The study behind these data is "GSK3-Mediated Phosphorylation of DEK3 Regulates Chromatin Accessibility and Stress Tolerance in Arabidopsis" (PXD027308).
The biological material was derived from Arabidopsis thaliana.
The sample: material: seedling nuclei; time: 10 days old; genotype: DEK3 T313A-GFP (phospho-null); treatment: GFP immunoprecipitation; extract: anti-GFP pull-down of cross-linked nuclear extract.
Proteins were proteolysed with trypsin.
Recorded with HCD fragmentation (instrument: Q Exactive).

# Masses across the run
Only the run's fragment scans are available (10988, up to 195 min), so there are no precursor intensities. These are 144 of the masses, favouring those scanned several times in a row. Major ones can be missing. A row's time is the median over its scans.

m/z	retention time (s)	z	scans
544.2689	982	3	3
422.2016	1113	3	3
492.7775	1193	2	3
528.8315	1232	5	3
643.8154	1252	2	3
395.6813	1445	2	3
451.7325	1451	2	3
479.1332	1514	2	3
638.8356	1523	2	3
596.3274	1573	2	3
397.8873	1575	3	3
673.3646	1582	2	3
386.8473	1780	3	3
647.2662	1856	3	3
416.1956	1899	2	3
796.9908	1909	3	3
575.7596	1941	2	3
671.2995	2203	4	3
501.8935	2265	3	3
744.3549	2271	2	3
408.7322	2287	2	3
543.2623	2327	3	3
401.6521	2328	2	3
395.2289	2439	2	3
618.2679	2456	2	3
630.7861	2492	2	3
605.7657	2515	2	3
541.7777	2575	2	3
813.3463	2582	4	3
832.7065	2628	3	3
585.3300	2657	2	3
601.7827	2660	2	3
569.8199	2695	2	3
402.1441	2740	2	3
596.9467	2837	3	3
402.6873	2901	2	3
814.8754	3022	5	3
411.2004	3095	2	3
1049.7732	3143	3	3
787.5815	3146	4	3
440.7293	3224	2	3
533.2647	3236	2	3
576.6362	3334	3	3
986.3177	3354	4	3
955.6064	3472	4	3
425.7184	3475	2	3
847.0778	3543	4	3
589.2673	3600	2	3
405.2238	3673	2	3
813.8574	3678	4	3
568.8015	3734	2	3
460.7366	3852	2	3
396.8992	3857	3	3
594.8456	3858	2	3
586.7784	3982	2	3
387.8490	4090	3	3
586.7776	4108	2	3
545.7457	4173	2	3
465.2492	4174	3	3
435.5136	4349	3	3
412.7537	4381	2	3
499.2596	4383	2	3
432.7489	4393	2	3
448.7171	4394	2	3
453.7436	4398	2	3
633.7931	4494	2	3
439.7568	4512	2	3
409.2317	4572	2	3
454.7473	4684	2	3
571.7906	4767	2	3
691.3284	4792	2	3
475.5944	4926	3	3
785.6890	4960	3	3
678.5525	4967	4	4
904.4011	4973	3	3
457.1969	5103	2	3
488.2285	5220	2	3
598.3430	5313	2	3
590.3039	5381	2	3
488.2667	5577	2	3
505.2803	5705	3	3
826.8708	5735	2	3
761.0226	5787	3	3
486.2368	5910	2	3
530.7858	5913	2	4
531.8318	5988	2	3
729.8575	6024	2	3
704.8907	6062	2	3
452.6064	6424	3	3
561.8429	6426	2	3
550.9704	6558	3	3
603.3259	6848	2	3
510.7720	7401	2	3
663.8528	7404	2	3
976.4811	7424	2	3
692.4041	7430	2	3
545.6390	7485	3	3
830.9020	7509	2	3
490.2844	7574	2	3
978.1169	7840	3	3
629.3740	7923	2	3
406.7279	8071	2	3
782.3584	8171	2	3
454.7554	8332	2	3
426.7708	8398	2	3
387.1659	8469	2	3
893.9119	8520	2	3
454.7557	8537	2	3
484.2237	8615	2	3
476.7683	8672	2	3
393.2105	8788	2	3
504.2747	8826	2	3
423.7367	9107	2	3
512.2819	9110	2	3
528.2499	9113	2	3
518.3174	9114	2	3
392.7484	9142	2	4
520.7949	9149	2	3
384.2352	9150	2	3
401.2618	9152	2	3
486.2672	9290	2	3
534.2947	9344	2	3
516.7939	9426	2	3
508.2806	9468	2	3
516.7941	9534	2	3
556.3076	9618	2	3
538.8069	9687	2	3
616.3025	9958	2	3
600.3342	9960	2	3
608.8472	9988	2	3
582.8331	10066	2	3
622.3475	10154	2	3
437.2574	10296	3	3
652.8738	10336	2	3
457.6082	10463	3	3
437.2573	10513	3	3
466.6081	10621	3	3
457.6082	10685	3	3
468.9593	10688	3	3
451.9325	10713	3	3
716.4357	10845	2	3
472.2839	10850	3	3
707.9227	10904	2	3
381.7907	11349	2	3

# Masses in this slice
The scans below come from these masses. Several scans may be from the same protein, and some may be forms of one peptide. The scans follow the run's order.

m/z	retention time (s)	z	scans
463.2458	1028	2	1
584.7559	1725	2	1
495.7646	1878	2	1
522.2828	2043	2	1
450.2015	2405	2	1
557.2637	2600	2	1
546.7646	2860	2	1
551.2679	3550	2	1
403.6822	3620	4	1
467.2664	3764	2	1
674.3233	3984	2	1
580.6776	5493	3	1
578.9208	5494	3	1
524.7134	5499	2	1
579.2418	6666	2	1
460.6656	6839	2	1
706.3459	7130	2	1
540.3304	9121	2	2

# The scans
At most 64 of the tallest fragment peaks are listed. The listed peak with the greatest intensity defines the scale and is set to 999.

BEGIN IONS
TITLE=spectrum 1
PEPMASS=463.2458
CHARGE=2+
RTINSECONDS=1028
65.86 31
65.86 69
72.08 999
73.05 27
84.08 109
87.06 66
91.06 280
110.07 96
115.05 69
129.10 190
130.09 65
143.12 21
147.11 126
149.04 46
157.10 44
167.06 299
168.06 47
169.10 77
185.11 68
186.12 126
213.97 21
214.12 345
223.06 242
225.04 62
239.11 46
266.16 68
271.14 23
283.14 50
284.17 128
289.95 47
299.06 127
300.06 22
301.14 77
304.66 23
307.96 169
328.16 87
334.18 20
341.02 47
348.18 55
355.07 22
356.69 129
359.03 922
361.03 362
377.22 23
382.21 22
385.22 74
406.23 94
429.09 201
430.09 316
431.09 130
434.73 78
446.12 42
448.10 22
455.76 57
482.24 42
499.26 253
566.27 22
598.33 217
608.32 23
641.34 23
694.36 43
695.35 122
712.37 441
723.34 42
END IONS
Best hit: GGVNVNTHK, confident
Source protein: BURP domain protein RD22 (RD22, Q08298)
Assigned peaks: y1 147.11 | y2 284.17 | y3 385.22 | y4 499.26 | y5 598.33 | y6 712.37 | y6++ 356.69 | y7++ 406.23 | y8++ 434.73 | b2 115.05 | b3 214.12 | b4 328.16 | y1-H2O 129.10 | y1-NH3 130.09 | y2-H2O 266.16 | y4-NH3 482.24 | y6-H2O 694.36 | y6-NH3 695.35 | y6-NH3++ 348.18 | a2 87.06 | a3 186.12 | internal-GV 157.10 | internal-TH 239.11 | internal-GVN 271.14 | V immonium 72.08 | K-NH3 immonium 84.08 | H immonium 110.07

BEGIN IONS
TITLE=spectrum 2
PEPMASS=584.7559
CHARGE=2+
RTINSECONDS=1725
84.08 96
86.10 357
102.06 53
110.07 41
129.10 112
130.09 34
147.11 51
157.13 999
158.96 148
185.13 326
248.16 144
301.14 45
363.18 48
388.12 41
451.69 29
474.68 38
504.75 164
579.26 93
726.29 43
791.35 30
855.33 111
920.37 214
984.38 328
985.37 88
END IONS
Best hit: AIEEM(+15.99)SEDTK, confident
Source protein: Protein HEAT INTOLERANT 4 (HIT4, A2RVJ8)
Assigned peaks: y1 147.11 | y2 248.16 | y3 363.18 | y5 579.26 | y6 726.29 | y7 855.33 | y8 984.38 | b2 185.13 | y1-H2O 129.10 | y1-NH3 130.09 | a2 157.13 | K-NH3 immonium 84.08 | L/I immonium 86.10 | E immonium 102.06

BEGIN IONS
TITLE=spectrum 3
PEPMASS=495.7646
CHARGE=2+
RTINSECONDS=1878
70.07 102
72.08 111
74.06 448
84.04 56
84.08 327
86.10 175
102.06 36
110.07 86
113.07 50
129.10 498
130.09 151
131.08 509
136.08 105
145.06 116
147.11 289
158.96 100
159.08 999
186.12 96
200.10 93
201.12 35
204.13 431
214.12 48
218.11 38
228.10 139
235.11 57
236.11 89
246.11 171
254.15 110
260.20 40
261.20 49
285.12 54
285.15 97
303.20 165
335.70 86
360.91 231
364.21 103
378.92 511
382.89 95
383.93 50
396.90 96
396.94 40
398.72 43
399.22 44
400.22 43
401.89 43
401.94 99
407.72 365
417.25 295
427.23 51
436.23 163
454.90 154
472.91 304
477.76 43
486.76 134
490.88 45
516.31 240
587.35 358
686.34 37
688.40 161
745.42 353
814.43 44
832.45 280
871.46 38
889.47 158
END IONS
Best hit: TGSGTAVNVGK, confident
Source protein: BURP domain protein RD22 (RD22, Q08298)
Assigned peaks: y1 147.11 | y2 204.13 | y3 303.20 | y4 417.25 | y5 516.31 | y6 587.35 | y7 688.40 | y8 745.42 | y9 832.45 | y10 889.47 | b2 159.08 | b3 246.11 | y1-H2O 129.10 | y1-NH3 130.09 | y2-H2O 186.12 | y4-NH3 400.22 | y7-H2O++ 335.70 | y8-H2O++ 364.21 | y9-H2O 814.43 | y9-H2O++ 407.72 | y10-H2O 871.46 | y10-H2O++ 436.23 | b3-H2O 228.10 | b4-H2O 285.12 | a1 74.06 | a2 131.08 | a3 218.11 | parent-H2O++ 486.76 | internal-GS 145.06 | internal-VN 214.12 | internal-AVN 285.15 | V immonium 72.08 | K-NH3 immonium 84.08

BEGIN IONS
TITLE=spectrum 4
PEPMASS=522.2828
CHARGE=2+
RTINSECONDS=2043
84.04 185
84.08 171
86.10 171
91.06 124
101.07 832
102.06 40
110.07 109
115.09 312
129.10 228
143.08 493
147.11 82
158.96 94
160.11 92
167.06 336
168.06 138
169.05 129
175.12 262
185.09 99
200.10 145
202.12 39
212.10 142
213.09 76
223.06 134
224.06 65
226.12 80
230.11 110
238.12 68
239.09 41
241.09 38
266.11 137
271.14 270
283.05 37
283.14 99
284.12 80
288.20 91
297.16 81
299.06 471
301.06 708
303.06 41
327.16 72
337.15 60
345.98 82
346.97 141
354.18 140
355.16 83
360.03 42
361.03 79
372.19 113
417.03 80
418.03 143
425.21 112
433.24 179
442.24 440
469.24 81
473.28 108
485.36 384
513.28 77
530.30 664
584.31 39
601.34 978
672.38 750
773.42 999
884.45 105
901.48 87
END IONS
Best hit: AAQTAAGNAIR, confident
Source protein: Small ribosomal subunit protein uS11c (rps11, P56802)
Assigned peaks: y1 175.12 | y2 288.20 | y4 473.28 | y5 530.30 | y6 601.34 | y7 672.38 | y8 773.42 | y9 901.48 | b2 143.08 | b3 271.14 | b4 372.19 | y6-NH3 584.31 | y9-NH3 884.45 | y9-H2O++ 442.24 | b4-H2O 354.18 | b4-NH3 355.16 | b5-H2O 425.21 | a2 115.09 | parent-H2O++ 513.28 | internal-AQ 200.10 | internal-QT-CO 202.12 | internal-QT-H2O 212.10 | internal-QT 230.11 | Q-NH3 immonium 84.04 | L/I immonium 86.10 | Q immonium 101.07

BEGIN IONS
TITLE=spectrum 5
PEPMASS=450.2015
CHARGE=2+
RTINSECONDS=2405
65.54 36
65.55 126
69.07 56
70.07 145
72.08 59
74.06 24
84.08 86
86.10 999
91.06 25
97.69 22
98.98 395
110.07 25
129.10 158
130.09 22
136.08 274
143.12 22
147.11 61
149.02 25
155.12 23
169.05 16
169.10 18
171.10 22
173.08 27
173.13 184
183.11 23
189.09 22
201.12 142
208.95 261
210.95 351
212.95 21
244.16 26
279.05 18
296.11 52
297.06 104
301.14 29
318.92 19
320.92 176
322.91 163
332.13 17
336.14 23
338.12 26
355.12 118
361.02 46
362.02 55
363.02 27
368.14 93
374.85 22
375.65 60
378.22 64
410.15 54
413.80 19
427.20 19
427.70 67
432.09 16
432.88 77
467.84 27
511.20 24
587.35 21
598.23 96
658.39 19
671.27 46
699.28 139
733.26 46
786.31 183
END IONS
Best hit: ISTSTNC[+45.9877]K, fairly confident
Source protein: Non-specific lipid-transfer protein 1 (LTP1, Q42589)
Assigned peaks: y1 147.11 | y2 296.11 | y3 410.15 | y4 511.20 | y5 598.23 | y6 699.28 | y7 786.31 | b2 201.12 | y1-H2O 129.10 | y1-NH3 130.09 | b2-H2O 183.11 | a2 173.13 | T immonium 74.06 | K-NH3 immonium 84.08 | L/I immonium 86.10

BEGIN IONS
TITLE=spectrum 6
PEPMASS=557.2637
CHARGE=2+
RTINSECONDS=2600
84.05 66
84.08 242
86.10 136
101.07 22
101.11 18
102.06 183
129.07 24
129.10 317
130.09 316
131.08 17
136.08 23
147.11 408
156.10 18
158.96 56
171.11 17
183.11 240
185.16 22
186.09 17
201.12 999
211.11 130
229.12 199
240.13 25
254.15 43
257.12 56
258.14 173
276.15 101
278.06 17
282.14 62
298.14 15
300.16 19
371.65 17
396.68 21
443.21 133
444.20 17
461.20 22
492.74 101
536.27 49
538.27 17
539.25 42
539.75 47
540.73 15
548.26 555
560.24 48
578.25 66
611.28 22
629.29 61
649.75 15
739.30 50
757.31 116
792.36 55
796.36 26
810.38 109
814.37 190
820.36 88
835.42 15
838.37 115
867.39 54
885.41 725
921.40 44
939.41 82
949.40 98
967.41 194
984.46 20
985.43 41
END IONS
Best hit: no peptide assigned

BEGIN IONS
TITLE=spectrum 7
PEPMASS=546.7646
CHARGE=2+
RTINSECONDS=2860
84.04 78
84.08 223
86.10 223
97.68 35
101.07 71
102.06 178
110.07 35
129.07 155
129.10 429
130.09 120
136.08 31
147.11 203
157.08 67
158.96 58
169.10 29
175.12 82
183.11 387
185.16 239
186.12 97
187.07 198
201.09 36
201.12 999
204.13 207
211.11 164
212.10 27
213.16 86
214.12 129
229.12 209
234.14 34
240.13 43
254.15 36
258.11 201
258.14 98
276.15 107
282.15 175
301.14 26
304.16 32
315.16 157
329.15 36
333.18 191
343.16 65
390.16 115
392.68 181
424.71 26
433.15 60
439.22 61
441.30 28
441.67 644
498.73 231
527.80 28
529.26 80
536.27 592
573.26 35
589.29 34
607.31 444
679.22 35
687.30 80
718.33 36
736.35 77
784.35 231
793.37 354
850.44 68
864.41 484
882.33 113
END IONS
Best hit: EVAGQ(+0.98)APYEK, confident
Source protein: Large ribosomal subunit protein eL36x (RPL36C, Q9LZ57) (or a close relative)
Assigned peaks: y1 147.11 | y2 276.15 | y3 439.22 | y4 536.27 | y5 607.31 | y5++ 304.16 | y6 736.35 | y7 793.37 | y8 864.41 | b2 229.12 | y1-H2O 129.10 | y1-NH3 130.09 | y2-H2O 258.14 | y5-H2O 589.29 | b2-H2O 211.11 | b3-H2O 282.15 | a1 102.06 | a2 201.12 | internal-AG-CO 101.07 | internal-AG 129.07 | internal-AP 169.10 | internal-GQ(+0.98) 187.07 | internal-Q(+0.98)A 201.09 | internal-AGQ(+0.98) 258.11 | internal-AGQ(+0.98)A 329.15 | internal-PYE 390.16 | E-H2O immonium 84.04 | K-NH3 immonium 84.08 | Y immonium 136.08

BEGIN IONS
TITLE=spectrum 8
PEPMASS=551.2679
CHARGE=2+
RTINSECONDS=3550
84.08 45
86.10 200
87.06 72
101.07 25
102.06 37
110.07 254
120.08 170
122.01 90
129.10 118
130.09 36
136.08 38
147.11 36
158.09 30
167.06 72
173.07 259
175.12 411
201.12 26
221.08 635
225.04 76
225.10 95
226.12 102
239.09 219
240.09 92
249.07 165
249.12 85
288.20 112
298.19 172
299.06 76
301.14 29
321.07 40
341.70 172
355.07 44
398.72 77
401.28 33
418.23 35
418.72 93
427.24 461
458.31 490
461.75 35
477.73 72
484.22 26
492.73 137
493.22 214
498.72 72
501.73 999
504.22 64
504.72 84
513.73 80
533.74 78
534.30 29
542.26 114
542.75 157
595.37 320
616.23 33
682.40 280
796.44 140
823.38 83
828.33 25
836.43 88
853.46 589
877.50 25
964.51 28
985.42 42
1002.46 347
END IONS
Best hit: VC[+45.9877]GNSHGLIR, fairly confident
Source protein: Small ribosomal subunit protein uS14z/uS14y/uS14x (RPS29A, Q680P8)
Assigned peaks: y1 175.12 | y2 288.20 | y3 401.28 | y4 458.31 | y5 595.37 | y5++ 298.19 | y6 682.40 | y6++ 341.70 | y7 796.44 | y7++ 398.72 | y8 853.46 | y8++ 427.24 | y9 1002.46 | y9++ 501.73 | b2 249.07 | y1-NH3 158.09 | y8-NH3 836.43 | y8-H2O++ 418.23 | y8-NH3++ 418.72 | y9-H2O++ 492.73 | y9-NH3++ 493.22 | a2 221.08 | parent-H2O++ 542.26 | parent-NH3++ 542.75 | internal-SH 225.10 | internal-C[+45.9877]GN 321.07 | L/I immonium 86.10 | N immonium 87.06 | H immonium 110.07

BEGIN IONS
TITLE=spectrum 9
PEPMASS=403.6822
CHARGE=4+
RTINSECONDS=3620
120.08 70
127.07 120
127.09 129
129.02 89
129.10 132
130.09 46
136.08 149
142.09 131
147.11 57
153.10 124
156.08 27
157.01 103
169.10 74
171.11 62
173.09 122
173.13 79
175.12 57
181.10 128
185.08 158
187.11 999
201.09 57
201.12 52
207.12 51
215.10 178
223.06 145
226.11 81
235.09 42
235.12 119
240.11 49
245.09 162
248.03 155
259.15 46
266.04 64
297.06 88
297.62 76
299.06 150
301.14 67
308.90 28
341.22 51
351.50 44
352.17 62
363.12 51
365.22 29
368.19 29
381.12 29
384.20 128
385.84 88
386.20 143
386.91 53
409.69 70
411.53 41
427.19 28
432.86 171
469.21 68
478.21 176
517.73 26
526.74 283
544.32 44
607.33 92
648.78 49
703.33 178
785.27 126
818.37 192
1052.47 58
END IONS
Best hit: DVTPM[+15.9949]PHN[+0.9840]GC[+45.9877]RPPK, fairly confident
Source protein: Small ribosomal subunit protein uS11c (rps11, P56802)
Assigned peaks: y1 147.11 | y3 341.22 | y3++ 171.11 | y6 703.33 | y6++ 352.17 | y6+++ 235.12 | y7 818.37 | y7++ 409.69 | y8++ 478.21 | y9 1052.47 | y9++ 526.74 | y9+++ 351.50 | y11++ 648.78 | y11+++ 432.86 | b2 215.10 | y1-H2O 129.10 | y1-NH3 130.09 | a2 187.11 | internal-VT-CO 173.13 | internal-VT 201.12 | internal-PM[+15.9949] 245.09

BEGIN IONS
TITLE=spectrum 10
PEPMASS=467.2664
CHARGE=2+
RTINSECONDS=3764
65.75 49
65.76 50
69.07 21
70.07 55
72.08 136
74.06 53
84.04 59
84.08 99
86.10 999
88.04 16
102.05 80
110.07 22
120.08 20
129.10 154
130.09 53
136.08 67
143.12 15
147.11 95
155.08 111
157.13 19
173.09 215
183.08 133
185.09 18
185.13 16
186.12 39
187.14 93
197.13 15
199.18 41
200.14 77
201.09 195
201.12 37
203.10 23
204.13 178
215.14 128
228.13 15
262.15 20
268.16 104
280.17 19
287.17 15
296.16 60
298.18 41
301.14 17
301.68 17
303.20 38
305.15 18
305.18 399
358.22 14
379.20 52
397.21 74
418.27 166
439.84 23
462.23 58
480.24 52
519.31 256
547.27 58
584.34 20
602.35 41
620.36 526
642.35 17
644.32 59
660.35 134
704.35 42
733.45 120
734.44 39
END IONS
Best hit: EAITTITGK, confident
Source protein: Large ribosomal subunit protein uL1z (RPL10AA, Q8VZB9)
Assigned peaks: y1 147.11 | y2 204.13 | y3 305.18 | y4 418.27 | y5 519.31 | y6 620.36 | y7 733.45 | b2 201.09 | y1-H2O 129.10 | y1-NH3 130.09 | y2-H2O 186.12 | y3-H2O 287.17 | y4-NH3++ 201.12 | y6-H2O 602.35 | y6-H2O++ 301.68 | y7-H2O++ 358.22 | b2-H2O 183.08 | b3-H2O 296.16 | b4-H2O 397.21 | a1 102.05 | a2 173.09 | internal-AI-CO 157.13 | internal-TT-H2O 185.09 | internal-AI 185.13 | internal-IT-CO 187.14 | internal-IT-H2O 197.13 | internal-TT 203.10 | internal-IT 215.14 | T immonium 74.06 | E-H2O immonium 84.04 | K-NH3 immonium 84.08 | L/I immonium 86.10

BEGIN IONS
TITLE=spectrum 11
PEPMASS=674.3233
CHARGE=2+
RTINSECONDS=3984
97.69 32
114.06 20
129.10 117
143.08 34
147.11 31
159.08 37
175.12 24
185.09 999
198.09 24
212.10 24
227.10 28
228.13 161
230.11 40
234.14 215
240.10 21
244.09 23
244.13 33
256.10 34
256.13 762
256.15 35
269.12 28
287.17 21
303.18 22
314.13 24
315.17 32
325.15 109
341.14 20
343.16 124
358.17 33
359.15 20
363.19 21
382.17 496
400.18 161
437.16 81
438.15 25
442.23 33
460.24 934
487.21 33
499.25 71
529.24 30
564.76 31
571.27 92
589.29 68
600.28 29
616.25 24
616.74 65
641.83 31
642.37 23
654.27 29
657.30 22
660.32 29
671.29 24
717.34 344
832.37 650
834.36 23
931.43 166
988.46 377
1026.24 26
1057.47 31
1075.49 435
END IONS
Best hit: no confident match

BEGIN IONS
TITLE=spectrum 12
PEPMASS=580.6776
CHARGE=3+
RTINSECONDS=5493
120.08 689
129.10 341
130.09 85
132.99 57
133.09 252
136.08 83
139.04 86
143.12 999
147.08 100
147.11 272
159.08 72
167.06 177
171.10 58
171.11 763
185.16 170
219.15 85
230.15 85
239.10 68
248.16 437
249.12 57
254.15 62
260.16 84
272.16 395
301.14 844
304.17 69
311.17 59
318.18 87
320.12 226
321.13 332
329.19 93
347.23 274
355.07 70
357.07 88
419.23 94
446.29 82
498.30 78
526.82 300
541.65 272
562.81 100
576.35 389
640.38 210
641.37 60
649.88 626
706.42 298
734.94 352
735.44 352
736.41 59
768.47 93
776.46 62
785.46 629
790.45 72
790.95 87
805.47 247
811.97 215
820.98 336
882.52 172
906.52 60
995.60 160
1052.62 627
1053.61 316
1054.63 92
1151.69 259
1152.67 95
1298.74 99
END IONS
Best hit: VATGLFVGLNKGHVVTK, confident
Source protein: Large ribosomal subunit protein eL36x (RPL36C, Q9LZ57)
Assigned peaks: y1 147.11 | y2 248.16 | y3 347.23 | y4 446.29 | y6 640.38 | y7 768.47 | y8 882.52 | y9 995.60 | y9++ 498.30 | y10 1052.62 | y10++ 526.82 | y11 1151.69 | y11++ 576.35 | y12 1298.74 | y12++ 649.88 | y13++ 706.42 | y14++ 734.94 | y15++ 785.46 | y16++ 820.98 | b2 171.11 | b3 272.16 | y1-H2O 129.10 | y1-NH3 130.09 | y2-H2O 230.15 | y12-NH3++ 641.37 | y15-H2O++ 776.46 | y16-H2O++ 811.97 | b3-H2O 254.15 | b4-H2O 311.17 | a2 143.12 | internal-TG 159.08 | internal-FVG 304.17 | internal-GLF 318.18 | internal-TGLF 419.23 | F immonium 120.08 | y14++ M+1 735.44

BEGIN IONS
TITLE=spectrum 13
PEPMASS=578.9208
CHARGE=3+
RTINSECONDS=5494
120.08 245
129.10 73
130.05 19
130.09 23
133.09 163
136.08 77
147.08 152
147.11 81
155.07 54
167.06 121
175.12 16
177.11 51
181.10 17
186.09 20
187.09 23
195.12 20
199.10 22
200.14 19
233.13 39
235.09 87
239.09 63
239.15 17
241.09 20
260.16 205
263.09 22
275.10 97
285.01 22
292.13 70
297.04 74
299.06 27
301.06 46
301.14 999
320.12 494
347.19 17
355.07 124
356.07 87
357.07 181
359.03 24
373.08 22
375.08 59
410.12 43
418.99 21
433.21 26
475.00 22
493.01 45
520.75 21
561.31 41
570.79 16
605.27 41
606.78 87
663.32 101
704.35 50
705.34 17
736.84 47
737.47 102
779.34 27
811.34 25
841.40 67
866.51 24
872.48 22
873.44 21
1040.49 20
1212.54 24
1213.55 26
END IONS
Best hit: IC[+45.9877]M[+15.9949]LGDAQHVEEAEK, fairly confident
Source protein: Large ribosomal subunit protein uL1z (RPL10AA, Q8VZB9) (or a close relative)
Assigned peaks: y1 147.11 | y3 347.19 | y5 605.27 | y6 704.35 | y7 841.40 | y9 1040.49 | y9++ 520.75 | y11 1212.54 | y11++ 606.78 | y12++ 663.32 | y13++ 736.84 | y14++ 811.34 | b2 263.09 | b3 410.12 | y1-H2O 129.10 | y1-NH3 130.09 | y14-CH4SO++ 779.34 | a2 235.09 | y11 M+1 1213.55

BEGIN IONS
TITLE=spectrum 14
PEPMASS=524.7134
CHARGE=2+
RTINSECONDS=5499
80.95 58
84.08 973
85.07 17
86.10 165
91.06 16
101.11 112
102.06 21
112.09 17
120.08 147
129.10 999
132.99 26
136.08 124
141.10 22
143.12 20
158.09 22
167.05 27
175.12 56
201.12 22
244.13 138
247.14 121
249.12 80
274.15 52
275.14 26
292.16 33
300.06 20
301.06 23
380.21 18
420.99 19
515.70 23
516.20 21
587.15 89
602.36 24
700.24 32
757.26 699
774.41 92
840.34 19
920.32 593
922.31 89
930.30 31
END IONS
Best hit: KYGLNC[+45.9877]C[+45.9877]R, fairly confident
Source protein: Small ribosomal subunit protein uS14z/uS14y/uS14x (RPS29A, Q680P8)
Assigned peaks: y1 175.12 | y4 587.15 | y5 700.24 | y6 757.26 | y7 920.32 | b2 292.16 | y1-NH3 158.09 | b2-H2O 274.15 | b2-NH3 275.14 | a1 101.11 | parent-H2O++ 515.70 | parent-NH3++ 516.20 | K-NH3 immonium 84.08 | L/I immonium 86.10 | R-NH3 immonium 112.09 | Y immonium 136.08

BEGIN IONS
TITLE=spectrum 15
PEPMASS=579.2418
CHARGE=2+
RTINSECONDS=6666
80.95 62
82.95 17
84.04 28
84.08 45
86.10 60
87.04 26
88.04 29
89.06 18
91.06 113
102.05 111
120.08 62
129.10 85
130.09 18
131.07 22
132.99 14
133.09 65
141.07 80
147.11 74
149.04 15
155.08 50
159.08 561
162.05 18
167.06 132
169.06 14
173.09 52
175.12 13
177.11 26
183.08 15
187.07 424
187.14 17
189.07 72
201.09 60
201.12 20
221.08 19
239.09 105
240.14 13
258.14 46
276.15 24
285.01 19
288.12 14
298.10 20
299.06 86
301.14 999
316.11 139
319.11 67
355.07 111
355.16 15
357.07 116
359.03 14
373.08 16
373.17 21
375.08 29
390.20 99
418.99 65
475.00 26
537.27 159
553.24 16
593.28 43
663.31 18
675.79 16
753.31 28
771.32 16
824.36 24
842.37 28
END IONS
Best hit: unassigned

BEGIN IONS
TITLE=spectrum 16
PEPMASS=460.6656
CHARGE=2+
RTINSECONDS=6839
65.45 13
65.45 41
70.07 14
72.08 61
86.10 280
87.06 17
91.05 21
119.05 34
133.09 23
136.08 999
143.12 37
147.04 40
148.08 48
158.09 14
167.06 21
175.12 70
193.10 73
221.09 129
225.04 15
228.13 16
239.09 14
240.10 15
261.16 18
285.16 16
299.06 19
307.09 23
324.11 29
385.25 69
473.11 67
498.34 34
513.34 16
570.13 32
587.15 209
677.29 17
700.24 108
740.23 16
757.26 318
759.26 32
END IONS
Against scan 14, this peptide measures about 128.10 Da lighter. Recurring here: that scan's y1, y4, y5 and y6.
Best hit: YGLNC[+45.9877]C[+45.9877]R, fairly confident
Source protein: Small ribosomal subunit protein uS14z/uS14y/uS14x (RPS29A, Q680P8)
Assigned peaks: y1 175.12 | y2 324.11 | y3 473.11 | y4 587.15 | y5 700.24 | y6 757.26 | b2 221.09 | y1-NH3 158.09 | y2-NH3 307.09 | y4-NH3 570.13 | y6-NH3 740.23 | a2 193.10 | internal-LN 228.13 | internal-GLN 285.16 | L/I immonium 86.10 | N immonium 87.06 | Y immonium 136.08

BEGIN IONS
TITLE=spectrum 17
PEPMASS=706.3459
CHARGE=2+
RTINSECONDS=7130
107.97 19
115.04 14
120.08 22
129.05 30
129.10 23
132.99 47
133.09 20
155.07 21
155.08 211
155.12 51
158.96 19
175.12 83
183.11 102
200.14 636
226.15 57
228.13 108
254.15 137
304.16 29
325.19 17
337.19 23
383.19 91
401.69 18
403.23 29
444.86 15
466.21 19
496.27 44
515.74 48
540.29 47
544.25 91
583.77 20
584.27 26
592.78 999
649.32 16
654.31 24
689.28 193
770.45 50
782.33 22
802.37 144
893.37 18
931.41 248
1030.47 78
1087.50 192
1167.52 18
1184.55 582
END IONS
Best hit: NLPGVELC[+45.9877]HVER, fairly confident
Source protein: Large ribosomal subunit protein uL4z (RPL4A, Q9SF40) (or a close relative)
Assigned peaks: y1 175.12 | y2 304.16 | y3 403.23 | y4 540.29 | y5 689.28 | y6 802.37 | y6++ 401.69 | y7 931.41 | y7++ 466.21 | y8 1030.47 | y8++ 515.74 | y9 1087.50 | y9++ 544.25 | y10 1184.55 | y10++ 592.78 | y11++ 649.32 | b2 228.13 | b3 325.19 | y10-NH3 1167.52 | y10-H2O++ 583.77 | y10-NH3++ 584.27 | a2 200.14 | internal-PG 155.08 | internal-PGV 254.15 | internal-PGVE 383.19 | internal-PGVEL 496.27

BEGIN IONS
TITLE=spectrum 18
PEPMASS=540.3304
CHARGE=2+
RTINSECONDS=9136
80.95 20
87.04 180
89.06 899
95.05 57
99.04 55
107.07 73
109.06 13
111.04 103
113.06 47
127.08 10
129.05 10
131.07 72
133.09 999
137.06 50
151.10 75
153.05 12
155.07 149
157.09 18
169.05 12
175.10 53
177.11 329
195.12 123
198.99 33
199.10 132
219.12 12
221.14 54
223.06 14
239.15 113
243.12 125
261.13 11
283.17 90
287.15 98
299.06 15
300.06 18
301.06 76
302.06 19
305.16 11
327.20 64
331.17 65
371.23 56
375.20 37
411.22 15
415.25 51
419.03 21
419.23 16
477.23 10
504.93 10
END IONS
Best hit: unidentified

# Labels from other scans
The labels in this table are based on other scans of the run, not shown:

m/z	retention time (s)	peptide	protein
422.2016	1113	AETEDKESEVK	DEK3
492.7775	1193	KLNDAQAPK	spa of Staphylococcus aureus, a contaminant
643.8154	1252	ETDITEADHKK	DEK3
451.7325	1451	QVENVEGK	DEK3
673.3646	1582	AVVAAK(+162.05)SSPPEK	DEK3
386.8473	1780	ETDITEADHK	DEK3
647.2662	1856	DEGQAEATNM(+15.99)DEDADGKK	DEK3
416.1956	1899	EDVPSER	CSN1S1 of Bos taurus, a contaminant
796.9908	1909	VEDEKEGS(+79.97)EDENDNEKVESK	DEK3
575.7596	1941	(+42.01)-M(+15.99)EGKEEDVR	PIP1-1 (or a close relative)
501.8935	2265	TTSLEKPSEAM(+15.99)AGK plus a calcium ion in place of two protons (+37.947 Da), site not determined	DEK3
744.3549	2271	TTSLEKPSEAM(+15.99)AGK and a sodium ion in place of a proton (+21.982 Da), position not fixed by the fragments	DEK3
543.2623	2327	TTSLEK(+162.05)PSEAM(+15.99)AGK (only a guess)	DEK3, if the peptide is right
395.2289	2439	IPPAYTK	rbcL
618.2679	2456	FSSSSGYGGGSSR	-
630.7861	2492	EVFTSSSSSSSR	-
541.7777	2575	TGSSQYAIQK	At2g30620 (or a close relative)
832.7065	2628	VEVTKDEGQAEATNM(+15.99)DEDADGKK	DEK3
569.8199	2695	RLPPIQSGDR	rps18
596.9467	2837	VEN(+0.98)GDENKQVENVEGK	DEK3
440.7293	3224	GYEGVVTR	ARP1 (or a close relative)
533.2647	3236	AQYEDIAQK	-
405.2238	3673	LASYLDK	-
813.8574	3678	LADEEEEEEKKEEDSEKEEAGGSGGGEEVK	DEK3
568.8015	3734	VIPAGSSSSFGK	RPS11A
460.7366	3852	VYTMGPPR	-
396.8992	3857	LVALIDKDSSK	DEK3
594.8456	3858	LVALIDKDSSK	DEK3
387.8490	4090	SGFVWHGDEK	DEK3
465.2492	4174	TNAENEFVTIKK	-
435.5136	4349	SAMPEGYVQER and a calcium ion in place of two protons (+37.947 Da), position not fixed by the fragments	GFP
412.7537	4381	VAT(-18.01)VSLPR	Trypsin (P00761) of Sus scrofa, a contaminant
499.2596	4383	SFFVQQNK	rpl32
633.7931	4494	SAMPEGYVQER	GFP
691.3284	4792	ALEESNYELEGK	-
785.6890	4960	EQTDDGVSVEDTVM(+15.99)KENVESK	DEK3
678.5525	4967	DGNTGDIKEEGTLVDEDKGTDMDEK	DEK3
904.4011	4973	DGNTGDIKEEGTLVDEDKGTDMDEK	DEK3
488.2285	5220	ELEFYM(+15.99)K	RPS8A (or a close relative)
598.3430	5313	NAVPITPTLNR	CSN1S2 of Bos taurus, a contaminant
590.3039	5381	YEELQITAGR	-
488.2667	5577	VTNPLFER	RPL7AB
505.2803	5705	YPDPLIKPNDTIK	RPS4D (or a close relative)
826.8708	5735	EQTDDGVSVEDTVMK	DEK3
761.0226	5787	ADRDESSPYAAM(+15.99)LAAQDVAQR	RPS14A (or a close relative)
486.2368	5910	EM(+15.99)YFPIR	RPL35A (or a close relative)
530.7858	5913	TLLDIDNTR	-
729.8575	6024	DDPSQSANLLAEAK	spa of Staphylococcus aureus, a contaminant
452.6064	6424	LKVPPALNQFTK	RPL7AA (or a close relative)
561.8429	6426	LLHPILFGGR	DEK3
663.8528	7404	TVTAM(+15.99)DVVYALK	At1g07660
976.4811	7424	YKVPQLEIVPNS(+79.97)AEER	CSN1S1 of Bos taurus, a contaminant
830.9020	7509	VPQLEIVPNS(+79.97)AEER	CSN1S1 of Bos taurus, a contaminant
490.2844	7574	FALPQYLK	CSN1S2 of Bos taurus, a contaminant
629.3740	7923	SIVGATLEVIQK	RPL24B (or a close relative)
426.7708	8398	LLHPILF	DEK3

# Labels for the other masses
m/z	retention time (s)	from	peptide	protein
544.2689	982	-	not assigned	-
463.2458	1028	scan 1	GGVNVNTHK	RD22
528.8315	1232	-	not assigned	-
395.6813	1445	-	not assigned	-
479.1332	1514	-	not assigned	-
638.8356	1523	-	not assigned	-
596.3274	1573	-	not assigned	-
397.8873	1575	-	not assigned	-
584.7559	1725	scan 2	AIEEM(+15.99)SEDTK	HIT4
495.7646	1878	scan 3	TGSGTAVNVGK	RD22
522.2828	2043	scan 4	AAQTAAGNAIR	rps11
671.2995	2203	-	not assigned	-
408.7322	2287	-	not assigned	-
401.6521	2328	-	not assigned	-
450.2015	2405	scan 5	ISTSTNC[+45.9877]K	LTP1
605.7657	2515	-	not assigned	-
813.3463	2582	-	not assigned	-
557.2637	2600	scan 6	not assigned	-
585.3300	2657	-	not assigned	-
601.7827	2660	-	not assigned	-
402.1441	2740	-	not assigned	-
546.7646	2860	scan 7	EVAGQ(+0.98)APYEK	RPL36C (or a close relative)
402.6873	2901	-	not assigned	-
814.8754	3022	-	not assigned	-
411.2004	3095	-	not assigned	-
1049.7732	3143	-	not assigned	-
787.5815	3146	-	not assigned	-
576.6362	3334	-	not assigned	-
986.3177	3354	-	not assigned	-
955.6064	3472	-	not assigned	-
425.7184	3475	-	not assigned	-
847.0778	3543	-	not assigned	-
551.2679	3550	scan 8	VC[+45.9877]GNSHGLIR	RPS29A
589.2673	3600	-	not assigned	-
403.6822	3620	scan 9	DVTPM[+15.9949]PHN[+0.9840]GC[+45.9877]RPPK	rps11
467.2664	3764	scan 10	EAITTITGK	RPL10AA
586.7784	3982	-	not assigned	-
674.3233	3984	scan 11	not assigned	-
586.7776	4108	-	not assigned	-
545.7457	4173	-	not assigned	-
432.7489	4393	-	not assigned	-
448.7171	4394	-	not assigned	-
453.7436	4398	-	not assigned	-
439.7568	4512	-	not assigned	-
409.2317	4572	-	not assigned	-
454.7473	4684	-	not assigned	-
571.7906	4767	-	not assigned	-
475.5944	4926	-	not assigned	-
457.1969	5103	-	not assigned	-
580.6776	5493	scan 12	VATGLFVGLNKGHVVTK	RPL36C
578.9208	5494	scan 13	IC[+45.9877]M[+15.9949]LGDAQHVEEAEK	RPL10AA (or a close relative)
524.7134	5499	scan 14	KYGLNC[+45.9877]C[+45.9877]R	RPS29A
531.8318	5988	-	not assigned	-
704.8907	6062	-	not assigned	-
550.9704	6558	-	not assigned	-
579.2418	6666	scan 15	not assigned	-
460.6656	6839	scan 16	YGLNC[+45.9877]C[+45.9877]R	RPS29A
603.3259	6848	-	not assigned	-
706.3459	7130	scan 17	NLPGVELC[+45.9877]HVER	RPL4A (or a close relative)
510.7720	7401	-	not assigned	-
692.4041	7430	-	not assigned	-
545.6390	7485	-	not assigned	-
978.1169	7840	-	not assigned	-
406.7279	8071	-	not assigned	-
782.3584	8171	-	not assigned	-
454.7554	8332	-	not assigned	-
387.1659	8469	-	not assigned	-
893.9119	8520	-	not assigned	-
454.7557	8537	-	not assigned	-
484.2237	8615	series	likely an ethoxylated polymer, in a series 44.026 Da apart in neutral mass	-
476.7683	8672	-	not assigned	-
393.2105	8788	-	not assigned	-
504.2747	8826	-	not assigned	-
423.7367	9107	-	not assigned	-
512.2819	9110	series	likely an ethoxylated polymer, in a series 44.026 Da apart in neutral mass	-
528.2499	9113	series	likely an ethoxylated polymer, in a series 44.026 Da apart in neutral mass	-
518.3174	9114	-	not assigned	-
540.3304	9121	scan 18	not assigned	-
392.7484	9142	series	likely an ethoxylated polymer, in a series 44.026 Da apart in neutral mass	-
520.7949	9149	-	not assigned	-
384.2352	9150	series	likely an ethoxylated polymer, in a series 44.026 Da apart in neutral mass	-
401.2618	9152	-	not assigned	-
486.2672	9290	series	likely an ethoxylated polymer, in a series 44.026 Da apart in neutral mass	-
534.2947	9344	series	likely an ethoxylated polymer, in a series 44.026 Da apart in neutral mass	-
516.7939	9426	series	likely an ethoxylated polymer, in a series 44.026 Da apart in neutral mass	-
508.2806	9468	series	likely an ethoxylated polymer, in a series 44.026 Da apart in neutral mass	-
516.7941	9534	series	likely an ethoxylated polymer, in a series 44.026 Da apart in neutral mass	-
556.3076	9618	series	likely an ethoxylated polymer, in a series 44.026 Da apart in neutral mass	-
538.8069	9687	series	likely an ethoxylated polymer, in a series 44.026 Da apart in neutral mass	-
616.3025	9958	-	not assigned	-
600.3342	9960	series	likely an ethoxylated polymer, in a series 44.026 Da apart in neutral mass	-
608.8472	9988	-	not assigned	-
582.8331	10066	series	likely an ethoxylated polymer, in a series 44.026 Da apart in neutral mass	-
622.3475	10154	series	likely an ethoxylated polymer, in a series 44.026 Da apart in neutral mass	-
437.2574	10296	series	likely an ethoxylated polymer, in a series 44.026 Da apart in neutral mass	-
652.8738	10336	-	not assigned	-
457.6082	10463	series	likely an ethoxylated polymer, in a series 44.026 Da apart in neutral mass	-
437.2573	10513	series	likely an ethoxylated polymer, in a series 44.026 Da apart in neutral mass	-
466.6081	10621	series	likely an ethoxylated polymer, in a series 44.026 Da apart in neutral mass	-
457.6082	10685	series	likely an ethoxylated polymer, in a series 44.026 Da apart in neutral mass	-
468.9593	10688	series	likely an ethoxylated polymer, in a series 44.026 Da apart in neutral mass	-
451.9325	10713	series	likely an ethoxylated polymer, in a series 44.026 Da apart in neutral mass	-
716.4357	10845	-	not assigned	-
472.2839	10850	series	likely an ethoxylated polymer, in a series 44.026 Da apart in neutral mass	-
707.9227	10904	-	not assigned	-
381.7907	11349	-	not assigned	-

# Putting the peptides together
- Scans 1 and 3: 2 peptides of BURP domain protein RD22 (RD22, Q08298). These scans cover residues 63-71 and 74-84 of its 392 residues.
- Scans 4 and 9: 2 peptides of Small ribosomal subunit protein uS11c (rps11, P56802). These scans cover residues 71-81 and 121-134 of its 138 residues.
- Scans 7 and 12: 2 peptides of Large ribosomal subunit protein eL36x (RPL36C, Q9LZ57). These scans cover residues 2-18 and 45-54 of its 108 residues. 1 of the peptides could also come from a close relative.
- Scans 8, 14 and 16: 3 peptides of Small ribosomal subunit protein uS14z/uS14y/uS14x (RPS29A, Q680P8). These scans cover residues 23-40 of its 56 residues.
- Scans 10 and 13: 2 peptides of Large ribosomal subunit protein uL1z (RPL10AA, Q8VZB9). These scans cover residues 11-19 and 64-78 of its 216 residues. 1 of the peptides could also come from a close relative.